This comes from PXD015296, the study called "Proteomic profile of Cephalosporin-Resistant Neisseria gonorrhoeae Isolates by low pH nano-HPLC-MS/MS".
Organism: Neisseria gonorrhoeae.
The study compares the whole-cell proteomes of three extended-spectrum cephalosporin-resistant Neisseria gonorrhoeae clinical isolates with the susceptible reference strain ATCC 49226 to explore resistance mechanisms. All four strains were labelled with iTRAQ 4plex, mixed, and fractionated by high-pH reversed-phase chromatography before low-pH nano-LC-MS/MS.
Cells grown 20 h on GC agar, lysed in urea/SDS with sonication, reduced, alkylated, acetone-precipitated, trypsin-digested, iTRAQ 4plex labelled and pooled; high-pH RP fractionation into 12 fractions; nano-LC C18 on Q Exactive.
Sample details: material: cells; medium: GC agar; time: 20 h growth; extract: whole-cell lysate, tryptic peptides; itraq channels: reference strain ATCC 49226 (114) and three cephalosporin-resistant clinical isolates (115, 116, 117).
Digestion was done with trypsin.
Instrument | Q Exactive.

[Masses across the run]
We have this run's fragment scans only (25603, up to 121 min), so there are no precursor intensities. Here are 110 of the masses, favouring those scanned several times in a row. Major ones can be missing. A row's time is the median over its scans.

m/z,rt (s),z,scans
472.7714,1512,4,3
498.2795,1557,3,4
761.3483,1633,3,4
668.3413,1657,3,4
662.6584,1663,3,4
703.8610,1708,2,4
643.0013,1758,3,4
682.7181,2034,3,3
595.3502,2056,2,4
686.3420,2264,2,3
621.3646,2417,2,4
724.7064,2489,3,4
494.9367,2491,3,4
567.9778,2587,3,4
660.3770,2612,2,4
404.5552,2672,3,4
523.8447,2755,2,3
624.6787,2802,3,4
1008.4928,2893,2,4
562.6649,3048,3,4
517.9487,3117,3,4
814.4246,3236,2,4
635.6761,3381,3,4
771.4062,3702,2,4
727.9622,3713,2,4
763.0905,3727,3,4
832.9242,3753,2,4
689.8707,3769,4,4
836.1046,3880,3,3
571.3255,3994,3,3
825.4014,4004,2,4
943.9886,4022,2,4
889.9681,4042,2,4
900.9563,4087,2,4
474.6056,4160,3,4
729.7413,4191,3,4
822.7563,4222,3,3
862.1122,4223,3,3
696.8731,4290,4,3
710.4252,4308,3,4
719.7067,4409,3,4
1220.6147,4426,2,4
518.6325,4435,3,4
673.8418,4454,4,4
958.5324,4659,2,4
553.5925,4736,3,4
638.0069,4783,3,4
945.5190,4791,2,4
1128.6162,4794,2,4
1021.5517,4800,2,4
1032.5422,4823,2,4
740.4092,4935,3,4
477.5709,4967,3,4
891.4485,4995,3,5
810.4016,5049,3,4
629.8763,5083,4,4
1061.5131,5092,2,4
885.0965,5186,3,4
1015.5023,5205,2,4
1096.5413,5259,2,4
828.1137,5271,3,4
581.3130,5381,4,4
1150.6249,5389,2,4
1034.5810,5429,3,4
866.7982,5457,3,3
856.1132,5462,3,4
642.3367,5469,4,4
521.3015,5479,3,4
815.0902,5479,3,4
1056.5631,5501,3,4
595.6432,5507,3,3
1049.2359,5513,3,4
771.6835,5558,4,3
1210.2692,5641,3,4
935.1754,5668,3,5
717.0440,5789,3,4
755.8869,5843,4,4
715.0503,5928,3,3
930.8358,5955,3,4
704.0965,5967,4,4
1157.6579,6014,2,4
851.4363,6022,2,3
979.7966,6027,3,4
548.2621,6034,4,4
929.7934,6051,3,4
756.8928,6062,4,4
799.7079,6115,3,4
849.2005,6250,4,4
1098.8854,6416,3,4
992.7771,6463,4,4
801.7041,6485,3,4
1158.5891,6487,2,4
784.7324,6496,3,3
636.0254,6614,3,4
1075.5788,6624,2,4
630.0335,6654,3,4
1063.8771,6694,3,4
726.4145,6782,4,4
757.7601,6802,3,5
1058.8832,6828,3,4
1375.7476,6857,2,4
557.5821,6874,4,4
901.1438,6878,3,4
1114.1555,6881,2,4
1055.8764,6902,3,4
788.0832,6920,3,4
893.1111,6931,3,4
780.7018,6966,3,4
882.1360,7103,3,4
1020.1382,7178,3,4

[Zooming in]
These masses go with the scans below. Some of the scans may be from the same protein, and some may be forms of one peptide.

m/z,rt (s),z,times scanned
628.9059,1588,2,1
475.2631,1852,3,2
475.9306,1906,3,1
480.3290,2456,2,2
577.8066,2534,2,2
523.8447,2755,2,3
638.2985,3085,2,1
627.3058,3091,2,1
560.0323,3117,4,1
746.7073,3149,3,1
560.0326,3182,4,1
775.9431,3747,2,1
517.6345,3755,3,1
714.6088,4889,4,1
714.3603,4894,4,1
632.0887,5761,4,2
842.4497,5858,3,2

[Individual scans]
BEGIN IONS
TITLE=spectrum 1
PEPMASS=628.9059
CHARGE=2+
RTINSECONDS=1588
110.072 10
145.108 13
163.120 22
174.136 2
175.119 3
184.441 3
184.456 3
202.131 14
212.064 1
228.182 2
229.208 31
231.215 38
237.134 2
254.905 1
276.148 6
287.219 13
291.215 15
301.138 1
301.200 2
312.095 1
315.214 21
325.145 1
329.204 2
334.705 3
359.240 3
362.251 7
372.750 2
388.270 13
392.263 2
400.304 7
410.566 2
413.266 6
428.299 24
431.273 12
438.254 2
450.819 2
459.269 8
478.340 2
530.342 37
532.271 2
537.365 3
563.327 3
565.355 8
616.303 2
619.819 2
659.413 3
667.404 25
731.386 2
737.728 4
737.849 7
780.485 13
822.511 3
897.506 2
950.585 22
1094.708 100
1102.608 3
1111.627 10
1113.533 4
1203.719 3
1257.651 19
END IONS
Proposed sequence: not identified

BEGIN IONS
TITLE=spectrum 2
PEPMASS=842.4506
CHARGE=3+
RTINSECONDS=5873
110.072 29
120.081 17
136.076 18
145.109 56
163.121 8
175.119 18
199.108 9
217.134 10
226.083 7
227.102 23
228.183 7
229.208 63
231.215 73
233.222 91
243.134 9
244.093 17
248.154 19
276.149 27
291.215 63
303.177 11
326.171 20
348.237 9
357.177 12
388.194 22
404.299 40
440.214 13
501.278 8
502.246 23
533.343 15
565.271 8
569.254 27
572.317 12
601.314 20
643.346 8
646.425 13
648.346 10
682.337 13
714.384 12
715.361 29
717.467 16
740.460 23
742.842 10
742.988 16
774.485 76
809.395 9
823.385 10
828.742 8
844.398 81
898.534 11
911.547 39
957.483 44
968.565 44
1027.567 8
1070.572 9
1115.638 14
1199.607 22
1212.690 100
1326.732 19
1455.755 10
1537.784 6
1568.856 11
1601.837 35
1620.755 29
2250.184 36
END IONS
Proposed sequence: [iTRAQ4plex]-MPEVNEILENPFGHGALELK[iTRAQ4plex], very high
Ion assignments: 291.215 -> y1, 404.299 -> y2, 533.343 -> y3, 646.425 -> y4, 717.467 -> y5, 774.485 -> y6, 911.547 -> y7, 968.565 -> y8, 1115.638 -> y9, 1212.690 -> y10, 1326.732 -> y11, 1455.755 -> y12, 1568.856 -> y13, 2250.184 -> y19, 276.149 -> b1, 502.246 -> b3, 601.314 -> b4, 715.361 -> b5, 844.398 -> b6, 957.483 -> b7, 1070.572 -> b8, 1199.607 -> b9, 248.154 -> a1, 199.108 -> internal-PE-CO, 226.083 -> internal-NE-H2O, 227.102 -> internal-PE, 243.134 -> internal-EI, 244.093 -> internal-NE, 326.171 -> internal-PEV, 357.177 -> internal-NEI, 440.214 -> internal-PEVN, 569.254 -> internal-PEVNE, 682.337 -> internal-PEVNEI, 110.072 -> imm. H, 120.081 -> imm. F, 145.109 -> tag ion

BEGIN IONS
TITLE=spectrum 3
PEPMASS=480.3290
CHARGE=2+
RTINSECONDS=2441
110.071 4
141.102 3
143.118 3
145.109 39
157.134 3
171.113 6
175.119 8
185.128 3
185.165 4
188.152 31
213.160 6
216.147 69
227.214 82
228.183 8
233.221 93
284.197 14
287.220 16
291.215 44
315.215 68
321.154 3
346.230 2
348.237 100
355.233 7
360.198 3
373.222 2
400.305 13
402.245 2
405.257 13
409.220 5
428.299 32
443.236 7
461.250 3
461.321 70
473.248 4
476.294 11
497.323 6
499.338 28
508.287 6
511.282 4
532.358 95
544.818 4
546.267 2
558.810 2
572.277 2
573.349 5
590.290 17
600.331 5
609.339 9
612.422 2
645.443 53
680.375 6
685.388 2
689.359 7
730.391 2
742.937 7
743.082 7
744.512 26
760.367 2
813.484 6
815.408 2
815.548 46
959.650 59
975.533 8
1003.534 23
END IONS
Proposed sequence: [iTRAQ4plex]-AVIALGK[iTRAQ4plex], very high
Ion assignments: 291.215 -> y1, 348.237 -> y2, 461.321 -> y3, 532.358 -> y4, 645.443 -> y5, 744.512 -> y6, 216.147 -> b1, 315.215 -> b2, 428.299 -> b3, 499.338 -> b4, 612.422 -> b5, 188.152 -> a1, 287.220 -> a2, 400.305 -> a3, 959.650 -> precursor, 143.118 -> internal-LG-CO, 157.134 -> internal-IA-CO, 171.113 -> internal-LG, 185.128 -> internal-IA, 185.165 -> internal-VI-CO, 213.160 -> internal-VI, 284.197 -> internal-VIA, 355.233 -> internal-IALG, 145.109 -> tag ion
Likely co-fragmented peptide: [iTRAQ4plex]-VNDEK[iTRAQ4plex]ELTMPAGGK[iTRAQ4plex], 4+, precursor 481.02. Ions: 405.257 -> y3, 473.248 -> b3, 476.294 -> y4, 573.349 -> y5, 1003.534 -> b6

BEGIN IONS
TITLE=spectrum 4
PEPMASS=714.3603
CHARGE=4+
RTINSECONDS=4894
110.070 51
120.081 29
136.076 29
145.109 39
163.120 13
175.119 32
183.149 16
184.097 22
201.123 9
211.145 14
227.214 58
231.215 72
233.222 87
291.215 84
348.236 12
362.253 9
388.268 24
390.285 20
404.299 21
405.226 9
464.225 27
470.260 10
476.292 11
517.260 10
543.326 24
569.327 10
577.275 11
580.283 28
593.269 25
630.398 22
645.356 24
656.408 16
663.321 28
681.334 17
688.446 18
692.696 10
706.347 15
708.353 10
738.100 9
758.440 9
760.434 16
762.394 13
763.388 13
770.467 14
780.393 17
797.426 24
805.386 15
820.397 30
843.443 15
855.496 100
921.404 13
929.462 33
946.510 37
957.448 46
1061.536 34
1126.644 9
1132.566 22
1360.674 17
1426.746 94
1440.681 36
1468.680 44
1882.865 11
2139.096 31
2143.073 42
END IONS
Proposed sequence: [iTRAQ4plex]-FGDEIGGHVMSGHIM[Oxidation]ATVPIVEIER, moderate / [iTRAQ4plex]-FGDEIGGHVM[Oxidation]SGHIMATVPIVEIER, very low
Ion assignments for the leading candidate: 175.119 -> y1, 645.356 -> y5, 758.440 -> y6, 855.496 -> y7, 1126.644 -> y10, 464.225 -> b3, 593.269 -> b4, 706.347 -> b5, 820.397 -> b7, 957.448 -> b8, 1468.680 -> b13, 1882.865 -> b17-H2O, 929.462 -> a8, 1440.681 -> a13, 110.070 -> imm. H, 120.081 -> imm. F, 145.109 -> tag ion

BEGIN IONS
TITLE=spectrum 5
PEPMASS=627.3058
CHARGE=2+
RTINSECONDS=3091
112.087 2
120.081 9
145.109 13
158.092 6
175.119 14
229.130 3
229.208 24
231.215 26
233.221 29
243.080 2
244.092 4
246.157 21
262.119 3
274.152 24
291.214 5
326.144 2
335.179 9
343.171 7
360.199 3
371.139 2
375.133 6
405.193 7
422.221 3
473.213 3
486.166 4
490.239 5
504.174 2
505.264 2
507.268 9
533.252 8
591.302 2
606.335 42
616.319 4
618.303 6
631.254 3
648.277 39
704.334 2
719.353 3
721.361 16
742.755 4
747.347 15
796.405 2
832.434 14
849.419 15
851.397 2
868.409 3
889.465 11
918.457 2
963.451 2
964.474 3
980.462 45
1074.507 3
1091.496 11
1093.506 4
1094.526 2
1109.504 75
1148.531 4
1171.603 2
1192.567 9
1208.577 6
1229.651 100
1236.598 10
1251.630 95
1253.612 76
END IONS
Proposed sequence: [iTRAQ4plex]-EMQDVFNAR, very high
Ion assignments: 175.119 -> y1, 246.157 -> y2, 360.199 -> y3, 507.268 -> y4, 606.335 -> y5, 721.361 -> y6, 849.419 -> y7, 980.462 -> y8, 274.152 -> b1, 405.193 -> b2, 533.252 -> b3, 648.277 -> b4, 747.347 -> b5, 158.092 -> y1-NH3, 229.130 -> y2-NH3, 343.171 -> y3-NH3, 490.239 -> y4-NH3, 704.334 -> y6-NH3, 631.254 -> b4-NH3, 719.353 -> a5, 618.303 -> precursor-H2O++, 1253.612 -> precursor, 375.133 -> internal-MQD, 112.087 -> imm. R-NH3, 120.081 -> imm. F, 145.109 -> tag ion

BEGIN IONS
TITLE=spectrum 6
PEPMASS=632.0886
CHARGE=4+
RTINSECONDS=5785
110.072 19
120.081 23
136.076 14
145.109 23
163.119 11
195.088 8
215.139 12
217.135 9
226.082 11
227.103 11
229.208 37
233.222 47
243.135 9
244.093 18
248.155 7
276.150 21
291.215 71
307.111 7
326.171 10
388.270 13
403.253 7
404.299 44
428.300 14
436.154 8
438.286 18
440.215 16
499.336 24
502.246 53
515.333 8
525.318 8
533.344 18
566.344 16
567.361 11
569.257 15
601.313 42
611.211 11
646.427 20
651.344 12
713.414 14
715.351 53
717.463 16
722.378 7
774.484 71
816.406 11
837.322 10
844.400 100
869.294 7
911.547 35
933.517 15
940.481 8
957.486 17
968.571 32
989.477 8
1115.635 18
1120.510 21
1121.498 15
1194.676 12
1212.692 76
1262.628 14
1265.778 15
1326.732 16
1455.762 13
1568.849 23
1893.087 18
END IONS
The same neutral mass as scan 2, at another charge. Recurring here: scan 2's y6, y7, y8, y9, y10, y11, y12 and y13.
Proposed sequence: [iTRAQ4plex]-MPEVNEILENPFGHGALELK[iTRAQ4plex], very high
Ion assignments: 291.215 -> y1, 404.299 -> y2, 533.344 -> y3, 646.427 -> y4, 717.463 -> y5, 774.484 -> y6, 911.547 -> y7, 968.571 -> y8, 1115.635 -> y9, 1212.692 -> y10, 1326.732 -> y11, 1455.762 -> y12, 1568.849 -> y13, 276.150 -> b1, 502.246 -> b3, 601.313 -> b4, 715.351 -> b5, 844.400 -> b6, 957.486 -> b7, 515.333 -> y3-H2O, 1194.676 -> y10-H2O, 248.155 -> a1, 816.406 -> a6, 195.088 -> internal-GH, 215.139 -> internal-EI-CO, 226.082 -> internal-NE-H2O, 227.103 -> internal-PE, 243.135 -> internal-EI, 244.093 -> internal-NE, 326.171 -> internal-PEV, 440.215 -> internal-PEVN, 569.257 -> internal-PEVNE, 110.072 -> imm. H, 120.081 -> imm. F, 145.109 -> tag ion

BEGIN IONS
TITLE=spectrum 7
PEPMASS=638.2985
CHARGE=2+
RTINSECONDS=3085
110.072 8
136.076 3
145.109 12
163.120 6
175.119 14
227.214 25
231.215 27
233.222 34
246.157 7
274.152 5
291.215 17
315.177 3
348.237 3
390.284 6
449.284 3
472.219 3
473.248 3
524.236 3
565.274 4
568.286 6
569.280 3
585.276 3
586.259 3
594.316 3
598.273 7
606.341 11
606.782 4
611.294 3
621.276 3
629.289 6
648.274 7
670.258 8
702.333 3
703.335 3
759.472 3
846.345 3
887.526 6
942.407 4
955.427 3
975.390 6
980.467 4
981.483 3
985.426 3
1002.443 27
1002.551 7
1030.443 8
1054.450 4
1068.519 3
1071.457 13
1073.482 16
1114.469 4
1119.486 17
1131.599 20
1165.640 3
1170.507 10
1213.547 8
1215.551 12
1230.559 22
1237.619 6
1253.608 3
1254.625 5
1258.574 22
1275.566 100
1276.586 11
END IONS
Proposed sequence: [iTRAQ4plex]-EMQDVFNAR plus a sodium ion in place of a proton (+21.982 Da), site not determined, low
Ion assignments: 175.119 -> y1, 246.157 -> y2, 606.341 -> y5, 1002.443 -> y8, 274.152 -> b1, 670.258 -> b4, 1030.443 -> b7, 985.426 -> y8-NH3, 629.289 -> precursor-H2O++, 145.109 -> tag ion

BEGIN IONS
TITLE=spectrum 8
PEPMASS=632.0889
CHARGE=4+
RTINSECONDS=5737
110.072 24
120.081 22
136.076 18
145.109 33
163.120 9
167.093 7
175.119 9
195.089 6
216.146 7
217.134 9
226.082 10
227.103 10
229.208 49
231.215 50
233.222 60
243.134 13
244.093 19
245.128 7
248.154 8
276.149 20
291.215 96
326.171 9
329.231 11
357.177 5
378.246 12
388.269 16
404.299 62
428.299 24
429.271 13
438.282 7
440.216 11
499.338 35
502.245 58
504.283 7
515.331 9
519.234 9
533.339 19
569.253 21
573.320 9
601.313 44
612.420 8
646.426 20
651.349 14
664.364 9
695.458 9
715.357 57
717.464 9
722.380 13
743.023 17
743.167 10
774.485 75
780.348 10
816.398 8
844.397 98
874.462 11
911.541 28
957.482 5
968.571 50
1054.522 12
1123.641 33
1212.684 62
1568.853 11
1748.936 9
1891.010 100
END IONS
Same precursor as scan 6. Recurring here: scan 6's y3, y4, y5, y6, y7, y8, y10 and y13.
Proposed sequence: [iTRAQ4plex]-MPEVNEILENPFGHGALELK[iTRAQ4plex], very high
Ion assignments: 291.215 -> y1, 404.299 -> y2, 533.339 -> y3, 646.426 -> y4, 717.464 -> y5, 774.485 -> y6, 911.541 -> y7, 968.571 -> y8, 1212.684 -> y10, 1568.853 -> y13, 276.149 -> b1, 502.245 -> b3, 601.313 -> b4, 715.357 -> b5, 844.397 -> b6, 957.482 -> b7, 515.331 -> y3-H2O, 248.154 -> a1, 573.320 -> a4, 816.398 -> a6, 167.093 -> internal-GH-CO, 195.089 -> internal-GH, 217.134 -> internal-PF-CO, 226.082 -> internal-NE-H2O, 227.103 -> internal-PE, 243.134 -> internal-EI, 244.093 -> internal-NE, 245.128 -> internal-PF, 326.171 -> internal-PEV, 357.177 -> internal-NEI, 440.216 -> internal-PEVN, 569.253 -> internal-PEVNE, 110.072 -> imm. H, 120.081 -> imm. F, 145.109 -> tag ion

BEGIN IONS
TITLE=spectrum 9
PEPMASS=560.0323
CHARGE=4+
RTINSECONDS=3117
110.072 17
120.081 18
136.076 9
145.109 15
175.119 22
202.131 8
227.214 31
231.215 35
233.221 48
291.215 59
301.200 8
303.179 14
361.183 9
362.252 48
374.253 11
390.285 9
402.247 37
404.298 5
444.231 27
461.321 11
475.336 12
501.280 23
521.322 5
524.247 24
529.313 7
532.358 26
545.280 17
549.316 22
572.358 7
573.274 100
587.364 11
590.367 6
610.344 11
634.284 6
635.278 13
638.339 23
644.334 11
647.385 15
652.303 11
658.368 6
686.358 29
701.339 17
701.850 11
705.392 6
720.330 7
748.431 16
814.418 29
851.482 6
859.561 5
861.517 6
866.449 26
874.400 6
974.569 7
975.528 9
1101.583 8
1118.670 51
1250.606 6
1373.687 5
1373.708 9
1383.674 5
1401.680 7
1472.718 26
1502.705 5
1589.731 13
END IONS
Proposed sequence: [iTRAQ4plex]-SAVFVSHDREEALQYADR, very high
Ion assignments: 175.119 -> y1, 361.183 -> y3, 524.247 -> y4, 652.303 -> y5, 1250.606 -> y10, 1502.705 -> y12, 1589.731 -> y13, 303.179 -> b2, 402.247 -> b3, 549.316 -> b4, 1401.680 -> b11, 701.339 -> b11++, 1472.718 -> b12, 635.278 -> y5-NH3, 1383.674 -> b11-H2O, 374.253 -> a3, 521.322 -> a4, 1373.687 -> a11, 110.072 -> imm. H, 120.081 -> imm. F, 136.076 -> imm. Y, 145.109 -> tag ion
Likely co-fragmented peptide: [iTRAQ4plex]-GAGNEIQLTDGIAK[iTRAQ4plex], 3+, precursor 558.98. Ions: 291.215 -> y1, 362.252 -> y2, 444.231 -> b4, 475.336 -> y3, 532.358 -> y4, 573.274 -> b5, 647.385 -> y5, 686.358 -> b6, 748.431 -> y6, 814.418 -> b7, 861.517 -> y7

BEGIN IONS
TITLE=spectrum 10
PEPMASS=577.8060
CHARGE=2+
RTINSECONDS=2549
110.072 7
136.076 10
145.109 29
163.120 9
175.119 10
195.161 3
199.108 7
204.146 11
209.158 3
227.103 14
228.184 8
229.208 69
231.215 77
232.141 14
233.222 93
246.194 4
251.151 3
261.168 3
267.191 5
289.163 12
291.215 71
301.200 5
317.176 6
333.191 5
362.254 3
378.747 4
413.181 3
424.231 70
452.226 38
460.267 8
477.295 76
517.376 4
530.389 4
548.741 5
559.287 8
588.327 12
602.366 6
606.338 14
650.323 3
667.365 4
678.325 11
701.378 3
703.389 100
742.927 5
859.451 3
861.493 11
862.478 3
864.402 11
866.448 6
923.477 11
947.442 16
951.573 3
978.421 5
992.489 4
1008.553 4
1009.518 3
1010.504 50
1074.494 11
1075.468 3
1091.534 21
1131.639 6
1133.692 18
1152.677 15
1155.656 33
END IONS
Proposed sequence: [iTRAQ4plex]-SGYPEWK[iTRAQ4plex], very high
Ion assignments: 291.215 -> y1, 477.295 -> y2, 606.338 -> y3, 703.389 -> y4, 866.448 -> y5, 923.477 -> y6, 232.141 -> b1, 289.163 -> b2, 452.226 -> b3, 678.325 -> b5, 864.402 -> b6, 460.267 -> y2-NH3, 588.327 -> y3-H2O, 204.146 -> a1, 261.168 -> a2, 424.231 -> a3, 650.323 -> a5, 199.108 -> internal-PE-CO, 227.103 -> internal-PE, 413.181 -> internal-PEW, 136.076 -> imm. Y, 145.109 -> tag ion

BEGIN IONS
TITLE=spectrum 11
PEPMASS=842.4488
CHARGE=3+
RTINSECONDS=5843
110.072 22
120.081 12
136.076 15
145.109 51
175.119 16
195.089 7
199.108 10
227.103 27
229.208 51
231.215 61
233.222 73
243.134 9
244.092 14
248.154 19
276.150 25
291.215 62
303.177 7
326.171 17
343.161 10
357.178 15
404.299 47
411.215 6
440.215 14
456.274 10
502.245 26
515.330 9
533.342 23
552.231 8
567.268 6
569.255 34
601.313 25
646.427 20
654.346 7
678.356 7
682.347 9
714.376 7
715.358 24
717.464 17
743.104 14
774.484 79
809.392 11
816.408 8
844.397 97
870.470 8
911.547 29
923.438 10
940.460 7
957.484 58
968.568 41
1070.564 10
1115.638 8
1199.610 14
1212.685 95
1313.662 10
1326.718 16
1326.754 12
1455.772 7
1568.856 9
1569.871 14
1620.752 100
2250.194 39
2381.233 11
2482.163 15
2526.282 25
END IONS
Same neutral mass as scan 6, at another charge. Shared peaks include that scan's y6, y7, y8, y9, y10, y11, y12 and y13.
Proposed sequence: [iTRAQ4plex]-MPEVNEILENPFGHGALELK[iTRAQ4plex], very high
Ion assignments: 291.215 -> y1, 404.299 -> y2, 533.342 -> y3, 646.427 -> y4, 717.464 -> y5, 774.484 -> y6, 911.547 -> y7, 456.274 -> y7++, 968.568 -> y8, 1115.638 -> y9, 1212.685 -> y10, 1326.718 -> y11, 1455.772 -> y12, 1568.856 -> y13, 2250.194 -> y19, 276.150 -> b1, 502.245 -> b3, 601.313 -> b4, 715.358 -> b5, 844.397 -> b6, 957.484 -> b7, 1070.564 -> b8, 1199.610 -> b9, 1313.662 -> b10, 940.460 -> b16++, 515.330 -> y3-H2O, 248.154 -> a1, 816.408 -> a6, 195.089 -> internal-GH, 199.108 -> internal-PE-CO, 227.103 -> internal-PE, 243.134 -> internal-EI, 244.092 -> internal-NE, 326.171 -> internal-PEV, 343.161 -> internal-EVN, 357.178 -> internal-NEI, 440.215 -> internal-PEVN, 567.268 -> internal-PFGHGA, 569.255 -> internal-PEVNE, 110.072 -> imm. H, 120.081 -> imm. F, 145.109 -> tag ion, 1569.871 -> y13 isotope

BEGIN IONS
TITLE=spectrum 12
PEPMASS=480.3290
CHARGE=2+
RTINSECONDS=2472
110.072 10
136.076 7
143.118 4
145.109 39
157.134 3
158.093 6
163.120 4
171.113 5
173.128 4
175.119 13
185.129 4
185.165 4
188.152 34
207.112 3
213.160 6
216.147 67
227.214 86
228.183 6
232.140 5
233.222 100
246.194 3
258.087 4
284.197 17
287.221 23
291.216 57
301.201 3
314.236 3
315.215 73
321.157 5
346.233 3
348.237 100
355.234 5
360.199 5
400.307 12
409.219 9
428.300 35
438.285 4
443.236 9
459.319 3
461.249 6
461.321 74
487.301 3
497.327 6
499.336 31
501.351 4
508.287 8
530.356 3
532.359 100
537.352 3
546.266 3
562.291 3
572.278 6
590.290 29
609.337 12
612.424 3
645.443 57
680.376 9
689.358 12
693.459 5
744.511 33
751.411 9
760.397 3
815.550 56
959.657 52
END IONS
Same precursor as scan 3. Shared peaks include that scan's b4, b5, y1, y2, y3, y4, y5 and y6.
Proposed sequence: [iTRAQ4plex]-AVIALGK[iTRAQ4plex], very high
Ion assignments: 291.216 -> y1, 348.237 -> y2, 461.321 -> y3, 532.359 -> y4, 645.443 -> y5, 744.511 -> y6, 216.147 -> b1, 315.215 -> b2, 428.300 -> b3, 499.336 -> b4, 612.424 -> b5, 188.152 -> a1, 287.221 -> a2, 400.307 -> a3, 959.657 -> precursor, 143.118 -> internal-LG-CO, 157.134 -> internal-IA-CO, 171.113 -> internal-LG, 185.129 -> internal-IA, 185.165 -> internal-VI-CO, 213.160 -> internal-VI, 284.197 -> internal-VIA, 355.234 -> internal-IALG, 145.109 -> tag ion

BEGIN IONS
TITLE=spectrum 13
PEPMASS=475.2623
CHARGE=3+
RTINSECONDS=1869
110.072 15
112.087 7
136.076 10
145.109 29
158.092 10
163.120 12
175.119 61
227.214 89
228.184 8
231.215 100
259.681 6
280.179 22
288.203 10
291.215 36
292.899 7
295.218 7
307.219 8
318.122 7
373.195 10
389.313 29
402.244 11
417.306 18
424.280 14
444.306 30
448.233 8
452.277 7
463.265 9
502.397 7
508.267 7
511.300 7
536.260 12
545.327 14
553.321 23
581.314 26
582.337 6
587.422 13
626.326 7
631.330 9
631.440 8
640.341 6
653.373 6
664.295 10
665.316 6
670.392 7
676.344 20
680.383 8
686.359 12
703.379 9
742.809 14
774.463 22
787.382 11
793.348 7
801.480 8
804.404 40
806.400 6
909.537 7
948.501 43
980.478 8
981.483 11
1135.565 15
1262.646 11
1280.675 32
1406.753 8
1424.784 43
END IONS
Proposed sequence: [iTRAQ4plex]-K[iTRAQ4plex]LTESELC[Carbamidomethyl]R, high
Ion assignments: 175.119 -> y1, 448.233 -> y3, 793.348 -> y6, 417.306 -> b1, 631.440 -> b3, 545.327 -> b7++, 158.092 -> y1-NH3, 318.122 -> y2-NH3, 307.219 -> b3-H2O++, 389.313 -> a1, 502.397 -> a2, 112.087 -> imm. R-NH3, 145.109 -> tag ion

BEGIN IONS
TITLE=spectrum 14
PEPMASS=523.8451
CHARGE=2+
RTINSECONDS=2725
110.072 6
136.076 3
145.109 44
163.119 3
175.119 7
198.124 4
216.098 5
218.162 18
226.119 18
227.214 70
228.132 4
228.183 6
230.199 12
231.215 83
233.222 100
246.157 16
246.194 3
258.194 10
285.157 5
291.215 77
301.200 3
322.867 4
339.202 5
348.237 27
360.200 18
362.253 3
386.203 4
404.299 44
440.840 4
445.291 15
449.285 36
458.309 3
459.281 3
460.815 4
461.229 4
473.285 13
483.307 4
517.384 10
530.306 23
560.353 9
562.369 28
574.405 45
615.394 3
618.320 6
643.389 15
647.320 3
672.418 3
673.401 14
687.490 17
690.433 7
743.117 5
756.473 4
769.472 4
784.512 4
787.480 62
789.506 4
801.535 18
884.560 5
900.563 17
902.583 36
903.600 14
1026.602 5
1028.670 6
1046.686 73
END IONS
Proposed sequence: [iTRAQ4plex]-TNLGLLK[iTRAQ4plex], very high
Ion assignments: 291.215 -> y1, 404.299 -> y2, 517.384 -> y3, 574.405 -> y4, 687.490 -> y5, 801.535 -> y6, 246.157 -> b1, 360.200 -> b2, 473.285 -> b3, 530.306 -> b4, 643.389 -> b5, 756.473 -> b6, 784.512 -> y6-NH3, 218.162 -> a1, 445.291 -> a3, 615.394 -> a5, 1046.686 -> precursor, 285.157 -> internal-NLG, 145.109 -> tag ion
Likely co-fragmented peptide: [iTRAQ4plex]-LPQLTGK[iTRAQ4plex], 2+, precursor 522.84. Ions: 348.237 -> y2, 449.285 -> y3, 483.307 -> b3, 562.369 -> y4, 787.480 -> y6

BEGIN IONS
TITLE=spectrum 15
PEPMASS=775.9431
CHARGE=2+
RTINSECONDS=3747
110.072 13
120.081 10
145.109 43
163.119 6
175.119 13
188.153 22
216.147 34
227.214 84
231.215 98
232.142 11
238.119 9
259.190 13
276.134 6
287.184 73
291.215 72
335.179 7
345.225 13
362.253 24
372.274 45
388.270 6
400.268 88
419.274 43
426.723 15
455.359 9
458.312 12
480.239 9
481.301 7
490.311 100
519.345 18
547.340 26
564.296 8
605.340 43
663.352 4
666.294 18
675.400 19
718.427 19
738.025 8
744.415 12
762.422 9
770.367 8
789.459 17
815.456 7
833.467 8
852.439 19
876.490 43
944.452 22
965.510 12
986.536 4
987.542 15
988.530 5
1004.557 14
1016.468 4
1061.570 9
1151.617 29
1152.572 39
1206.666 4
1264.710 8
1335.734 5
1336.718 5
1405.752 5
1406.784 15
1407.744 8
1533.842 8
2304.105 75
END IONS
Proposed sequence: [iTRAQ4plex]-AALFQSAIDAGAK[iTRAQ4plex], very high
Ion assignments: 291.215 -> y1, 362.253 -> y2, 419.274 -> y3, 490.311 -> y4, 605.340 -> y5, 718.427 -> y6, 789.459 -> y7, 876.490 -> y8, 1004.557 -> y9, 1151.617 -> y10, 1264.710 -> y11, 1335.734 -> y12, 216.147 -> b1, 287.184 -> b2, 400.268 -> b3, 547.340 -> b4, 675.400 -> b5, 762.422 -> b6, 833.467 -> b7, 1061.570 -> b9, 345.225 -> y2-NH3, 986.536 -> y9-H2O, 744.415 -> b6-H2O, 815.456 -> b7-H2O, 188.153 -> a1, 259.190 -> a2, 372.274 -> a3, 519.345 -> a4, 276.134 -> internal-FQ, 120.081 -> imm. F, 145.109 -> tag ion

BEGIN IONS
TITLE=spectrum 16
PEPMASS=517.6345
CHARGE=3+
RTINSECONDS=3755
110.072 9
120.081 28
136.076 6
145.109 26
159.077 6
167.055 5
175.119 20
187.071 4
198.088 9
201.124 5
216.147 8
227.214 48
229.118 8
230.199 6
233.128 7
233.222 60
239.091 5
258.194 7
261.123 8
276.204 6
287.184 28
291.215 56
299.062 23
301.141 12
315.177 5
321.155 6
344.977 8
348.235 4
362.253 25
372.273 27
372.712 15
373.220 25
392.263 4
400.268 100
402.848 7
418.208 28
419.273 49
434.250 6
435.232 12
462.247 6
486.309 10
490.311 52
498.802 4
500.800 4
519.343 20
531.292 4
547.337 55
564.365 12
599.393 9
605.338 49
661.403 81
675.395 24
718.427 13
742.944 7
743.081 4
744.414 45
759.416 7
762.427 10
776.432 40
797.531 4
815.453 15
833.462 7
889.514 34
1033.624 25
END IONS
Same neutral mass as scan 15, at another charge and at about the same time. Recurring here: scan 15's b6, b7, y1, y2, y3, y4, y5 and y6.
Proposed sequence: [iTRAQ4plex]-AALFQSAIDAGAK[iTRAQ4plex], high
Ion assignments: 291.215 -> y1, 362.253 -> y2, 419.273 -> y3, 490.311 -> y4, 605.338 -> y5, 718.427 -> y6, 216.147 -> b1, 287.184 -> b2, 400.268 -> b3, 547.337 -> b4, 675.395 -> b5, 762.427 -> b6, 833.462 -> b7, 744.414 -> b6-H2O, 815.453 -> b7-H2O, 372.273 -> a3, 519.343 -> a4, 159.077 -> internal-SA, 187.071 -> internal-DA, 201.124 -> internal-ID-CO, 229.118 -> internal-ID, 120.081 -> imm. F, 145.109 -> tag ion

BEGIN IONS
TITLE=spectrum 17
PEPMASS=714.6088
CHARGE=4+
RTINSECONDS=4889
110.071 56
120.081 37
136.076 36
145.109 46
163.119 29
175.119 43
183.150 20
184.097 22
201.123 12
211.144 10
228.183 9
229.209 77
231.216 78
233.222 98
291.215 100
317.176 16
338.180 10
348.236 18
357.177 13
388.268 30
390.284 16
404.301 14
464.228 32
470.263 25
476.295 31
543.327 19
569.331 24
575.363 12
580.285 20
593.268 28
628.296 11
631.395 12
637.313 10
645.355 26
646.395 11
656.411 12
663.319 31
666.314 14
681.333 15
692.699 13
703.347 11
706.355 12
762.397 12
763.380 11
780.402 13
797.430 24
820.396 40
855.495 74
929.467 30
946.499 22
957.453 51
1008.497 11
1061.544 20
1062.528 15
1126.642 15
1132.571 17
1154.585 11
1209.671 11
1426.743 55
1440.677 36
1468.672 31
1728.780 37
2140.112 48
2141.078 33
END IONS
Proposed sequence: [iTRAQ4plex]-FGDEIGGHVMSGHIM[Oxidation]ATVPIVEIER via the M+1 peak, high
Ion assignments: 175.119 -> y1, 645.355 -> y5, 855.495 -> y7, 1126.642 -> y10, 464.228 -> b3, 593.268 -> b4, 706.355 -> b5, 763.380 -> b6, 820.396 -> b7, 957.453 -> b8, 666.314 -> b12++, 1468.672 -> b13, 1728.780 -> b15, 929.467 -> a8, 1440.677 -> a13, 357.177 -> internal-EIGG, 110.071 -> imm. H, 120.081 -> imm. F, 145.109 -> tag ion

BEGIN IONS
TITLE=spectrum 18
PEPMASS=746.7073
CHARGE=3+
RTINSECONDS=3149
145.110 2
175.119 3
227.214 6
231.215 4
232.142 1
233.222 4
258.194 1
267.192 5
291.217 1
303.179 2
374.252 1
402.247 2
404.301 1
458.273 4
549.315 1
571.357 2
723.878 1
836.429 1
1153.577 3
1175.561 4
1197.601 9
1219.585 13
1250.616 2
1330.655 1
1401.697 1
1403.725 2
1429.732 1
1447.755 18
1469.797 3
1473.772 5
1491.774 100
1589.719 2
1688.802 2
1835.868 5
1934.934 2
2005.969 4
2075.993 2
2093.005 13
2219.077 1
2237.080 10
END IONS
Proposed sequence: [iTRAQ4plex]-SAVFVSHDREEALQYADR via the M+1 peak, high
Ion assignments: 175.119 -> y1, 836.429 -> y7, 1250.616 -> y10, 1589.719 -> y13, 1688.802 -> y14, 1835.868 -> y15, 1934.934 -> y16, 2005.969 -> y17, 232.142 -> b1, 303.179 -> b2, 402.247 -> b3, 549.315 -> b4, 1401.697 -> b11, 374.252 -> a3, 145.110 -> tag ion

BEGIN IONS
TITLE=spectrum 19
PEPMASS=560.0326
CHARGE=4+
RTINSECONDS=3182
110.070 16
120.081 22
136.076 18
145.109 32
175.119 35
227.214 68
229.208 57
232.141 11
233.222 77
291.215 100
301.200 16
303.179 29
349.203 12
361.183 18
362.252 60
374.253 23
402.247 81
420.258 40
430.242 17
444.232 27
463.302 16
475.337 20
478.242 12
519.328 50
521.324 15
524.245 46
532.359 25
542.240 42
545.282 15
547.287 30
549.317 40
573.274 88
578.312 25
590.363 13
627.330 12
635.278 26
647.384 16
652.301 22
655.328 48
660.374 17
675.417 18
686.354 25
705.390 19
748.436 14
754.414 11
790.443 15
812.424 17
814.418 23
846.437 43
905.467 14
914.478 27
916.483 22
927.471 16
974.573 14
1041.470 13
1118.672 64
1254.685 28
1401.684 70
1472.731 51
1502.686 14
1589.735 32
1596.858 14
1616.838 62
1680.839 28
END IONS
Same precursor as scan 9. Shared peaks include that scan's b11, b12, y1, y3, y4, y5, y12 and y13.
Proposed sequence: [iTRAQ4plex]-SAVFVSHDREEALQYADR, very high
Ion assignments: 175.119 -> y1, 361.183 -> y3, 524.245 -> y4, 652.301 -> y5, 1502.686 -> y12, 1589.735 -> y13, 232.141 -> b1, 303.179 -> b2, 402.247 -> b3, 549.317 -> b4, 1401.684 -> b11, 1472.731 -> b12, 635.278 -> y5-NH3, 374.253 -> a3, 521.324 -> a4, 110.070 -> imm. H, 120.081 -> imm. F, 136.076 -> imm. Y, 145.109 -> tag ion
Likely co-fragmented peptide: [iTRAQ4plex]-GAGNEIQLTDGIAK[iTRAQ4plex], 3+, precursor 558.98. Ions: 291.215 -> y1, 362.252 -> y2, 444.232 -> b4, 475.337 -> y3, 532.359 -> y4, 573.274 -> b5, 647.384 -> y5, 748.436 -> y6, 814.418 -> b7

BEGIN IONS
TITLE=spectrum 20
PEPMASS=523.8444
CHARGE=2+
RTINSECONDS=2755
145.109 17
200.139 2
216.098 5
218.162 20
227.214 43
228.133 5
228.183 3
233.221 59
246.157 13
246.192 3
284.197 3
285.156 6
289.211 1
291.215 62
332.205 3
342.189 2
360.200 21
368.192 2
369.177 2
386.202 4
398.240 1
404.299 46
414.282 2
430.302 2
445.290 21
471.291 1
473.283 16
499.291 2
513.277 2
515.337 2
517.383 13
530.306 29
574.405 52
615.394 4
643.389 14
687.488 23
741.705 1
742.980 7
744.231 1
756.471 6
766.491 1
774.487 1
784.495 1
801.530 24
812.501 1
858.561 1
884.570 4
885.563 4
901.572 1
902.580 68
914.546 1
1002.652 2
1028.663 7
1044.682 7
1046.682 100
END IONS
The same precursor as scan 14. Shared peaks include scan 14's b5, b6, y1, y2, y3, y4, y5 and y6.
Proposed sequence: [iTRAQ4plex]-TNLGLLK[iTRAQ4plex], very high
Ion assignments: 291.215 -> y1, 404.299 -> y2, 517.383 -> y3, 574.405 -> y4, 687.488 -> y5, 801.530 -> y6, 246.157 -> b1, 360.200 -> b2, 473.283 -> b3, 530.306 -> b4, 643.389 -> b5, 756.471 -> b6, 342.189 -> b2-H2O, 513.277 -> b4-NH3, 218.162 -> a1, 332.205 -> a2, 445.290 -> a3, 615.394 -> a5, 1046.682 -> precursor, 200.139 -> internal-NL-CO, 228.133 -> internal-NL, 284.197 -> internal-LGL, 285.156 -> internal-NLG, 398.240 -> internal-NLGL, 145.109 -> tag ion

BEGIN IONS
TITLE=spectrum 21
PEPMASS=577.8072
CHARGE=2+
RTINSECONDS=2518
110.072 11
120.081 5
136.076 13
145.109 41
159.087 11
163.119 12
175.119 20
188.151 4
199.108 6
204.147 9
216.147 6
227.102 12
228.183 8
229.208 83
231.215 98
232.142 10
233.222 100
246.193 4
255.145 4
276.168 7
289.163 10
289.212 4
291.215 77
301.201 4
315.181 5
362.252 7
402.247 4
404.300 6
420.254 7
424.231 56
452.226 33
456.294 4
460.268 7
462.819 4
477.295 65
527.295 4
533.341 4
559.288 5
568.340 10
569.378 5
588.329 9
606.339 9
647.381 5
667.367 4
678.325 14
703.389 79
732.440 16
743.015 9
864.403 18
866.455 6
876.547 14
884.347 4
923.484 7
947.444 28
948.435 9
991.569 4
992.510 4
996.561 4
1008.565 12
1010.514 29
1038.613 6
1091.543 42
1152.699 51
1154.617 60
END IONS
The same precursor as scan 10. Shared peaks include scan 10's b5, b6, y1, y2, y3, y4, y5 and y6.
Proposed sequence: [iTRAQ4plex]-SGYPEWK[iTRAQ4plex], very high
Ion assignments: 291.215 -> y1, 477.295 -> y2, 606.339 -> y3, 703.389 -> y4, 866.455 -> y5, 923.484 -> y6, 232.142 -> b1, 289.163 -> b2, 452.226 -> b3, 678.325 -> b5, 864.403 -> b6, 460.268 -> y2-NH3, 588.329 -> y3-H2O, 204.147 -> a1, 424.231 -> a3, 1154.617 -> precursor, 136.076 -> imm. Y, 145.109 -> tag ion

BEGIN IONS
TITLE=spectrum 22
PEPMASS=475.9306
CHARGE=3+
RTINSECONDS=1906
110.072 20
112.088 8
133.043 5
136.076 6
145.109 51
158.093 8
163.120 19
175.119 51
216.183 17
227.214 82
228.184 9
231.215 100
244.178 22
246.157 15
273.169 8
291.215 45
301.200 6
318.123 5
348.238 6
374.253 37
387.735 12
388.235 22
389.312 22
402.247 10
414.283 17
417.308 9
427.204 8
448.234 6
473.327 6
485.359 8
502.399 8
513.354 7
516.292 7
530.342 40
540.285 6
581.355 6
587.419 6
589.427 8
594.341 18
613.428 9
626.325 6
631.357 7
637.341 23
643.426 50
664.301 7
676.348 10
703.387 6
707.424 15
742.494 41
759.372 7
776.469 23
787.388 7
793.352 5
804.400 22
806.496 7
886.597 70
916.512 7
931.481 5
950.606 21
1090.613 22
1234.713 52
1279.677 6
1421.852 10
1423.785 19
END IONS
Proposed sequence: [iTRAQ4plex]-K[iTRAQ4plex]LTESELC[Carbamidomethyl]R via the M+2 peak, moderate
Ion assignments: 175.119 -> y1, 448.234 -> y3, 793.352 -> y6, 417.308 -> b1, 158.093 -> y1-NH3, 318.123 -> y2-NH3, 613.428 -> b3-H2O, 389.312 -> a1, 502.399 -> a2, 1423.785 -> precursor, 112.088 -> imm. R-NH3, 133.043 -> imm. C(cam), 145.109 -> tag ion

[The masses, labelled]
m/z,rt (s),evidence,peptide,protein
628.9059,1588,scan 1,unknown,-
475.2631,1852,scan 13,[iTRAQ4plex]-K[iTRAQ4plex]LTESELC[Carbamidomethyl]R,GntR family transcriptional regulator (A0AB74EEP0)
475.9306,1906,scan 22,[iTRAQ4plex]-K[iTRAQ4plex]LTESELC[Carbamidomethyl]R via the M+2 peak (uncertain),"GntR family transcriptional regulator (A0AB74EEP0), if the peptide is right"
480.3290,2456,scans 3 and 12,[iTRAQ4plex]-AVIALGK[iTRAQ4plex],plsC
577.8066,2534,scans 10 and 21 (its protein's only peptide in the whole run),[iTRAQ4plex]-SGYPEWK[iTRAQ4plex],Prolyl endopeptidase (A0AB74EAL1) (rests on one peptide)
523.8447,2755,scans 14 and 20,[iTRAQ4plex]-TNLGLLK[iTRAQ4plex],ribE
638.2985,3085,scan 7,[iTRAQ4plex]-EMQDVFNAR + a sodium ion in place of a proton (+21.982 Da) (site open) (only a guess),"GntR family transcriptional regulator (A0AB74EEP0), if the peptide is right"
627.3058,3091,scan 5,[iTRAQ4plex]-EMQDVFNAR,GntR family transcriptional regulator (A0AB74EEP0)
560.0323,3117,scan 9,[iTRAQ4plex]-SAVFVSHDREEALQYADR,fbpC
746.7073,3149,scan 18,[iTRAQ4plex]-SAVFVSHDREEALQYADR via the M+1 peak,fbpC
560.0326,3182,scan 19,[iTRAQ4plex]-SAVFVSHDREEALQYADR,fbpC
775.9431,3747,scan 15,[iTRAQ4plex]-AALFQSAIDAGAK[iTRAQ4plex],plsC
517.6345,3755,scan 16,[iTRAQ4plex]-AALFQSAIDAGAK[iTRAQ4plex],plsC
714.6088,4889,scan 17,[iTRAQ4plex]-FGDEIGGHVMSGHIM[Oxidation]ATVPIVEIER via the M+1 peak,ribE
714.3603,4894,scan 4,[iTRAQ4plex]-FGDEIGGHVMSGHIM[Oxidation]ATVPIVEIER (site uncertain),ribE
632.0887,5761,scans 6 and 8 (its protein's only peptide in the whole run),[iTRAQ4plex]-MPEVNEILENPFGHGALELK[iTRAQ4plex],waaF (rests on one peptide)
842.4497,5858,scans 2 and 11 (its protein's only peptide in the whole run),[iTRAQ4plex]-MPEVNEILENPFGHGALELK[iTRAQ4plex],waaF (rests on one peptide)

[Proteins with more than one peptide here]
- Scans 3, 12, 15 and 16: 2 peptides of 1-acyl-sn-glycerol-3-phosphate acyltransferase (plsC, Q59601). These scans cover residues 43-49 and 163-175 of its 255 residues.
- Scans 4, 14, 17 and 20: 2 peptides of Riboflavin synthase (ribE, A0A1D3FVA2). These scans cover residues 101-107 and 120-144 of its 234 residues.
- Scans 5 and 13: 2 peptides of GntR family transcriptional regulator (WHOF_01345, A0AB74EEP0). These scans cover residues 48-56 and 95-103 of its 238 residues. Scans 7 and 22 may belong here too.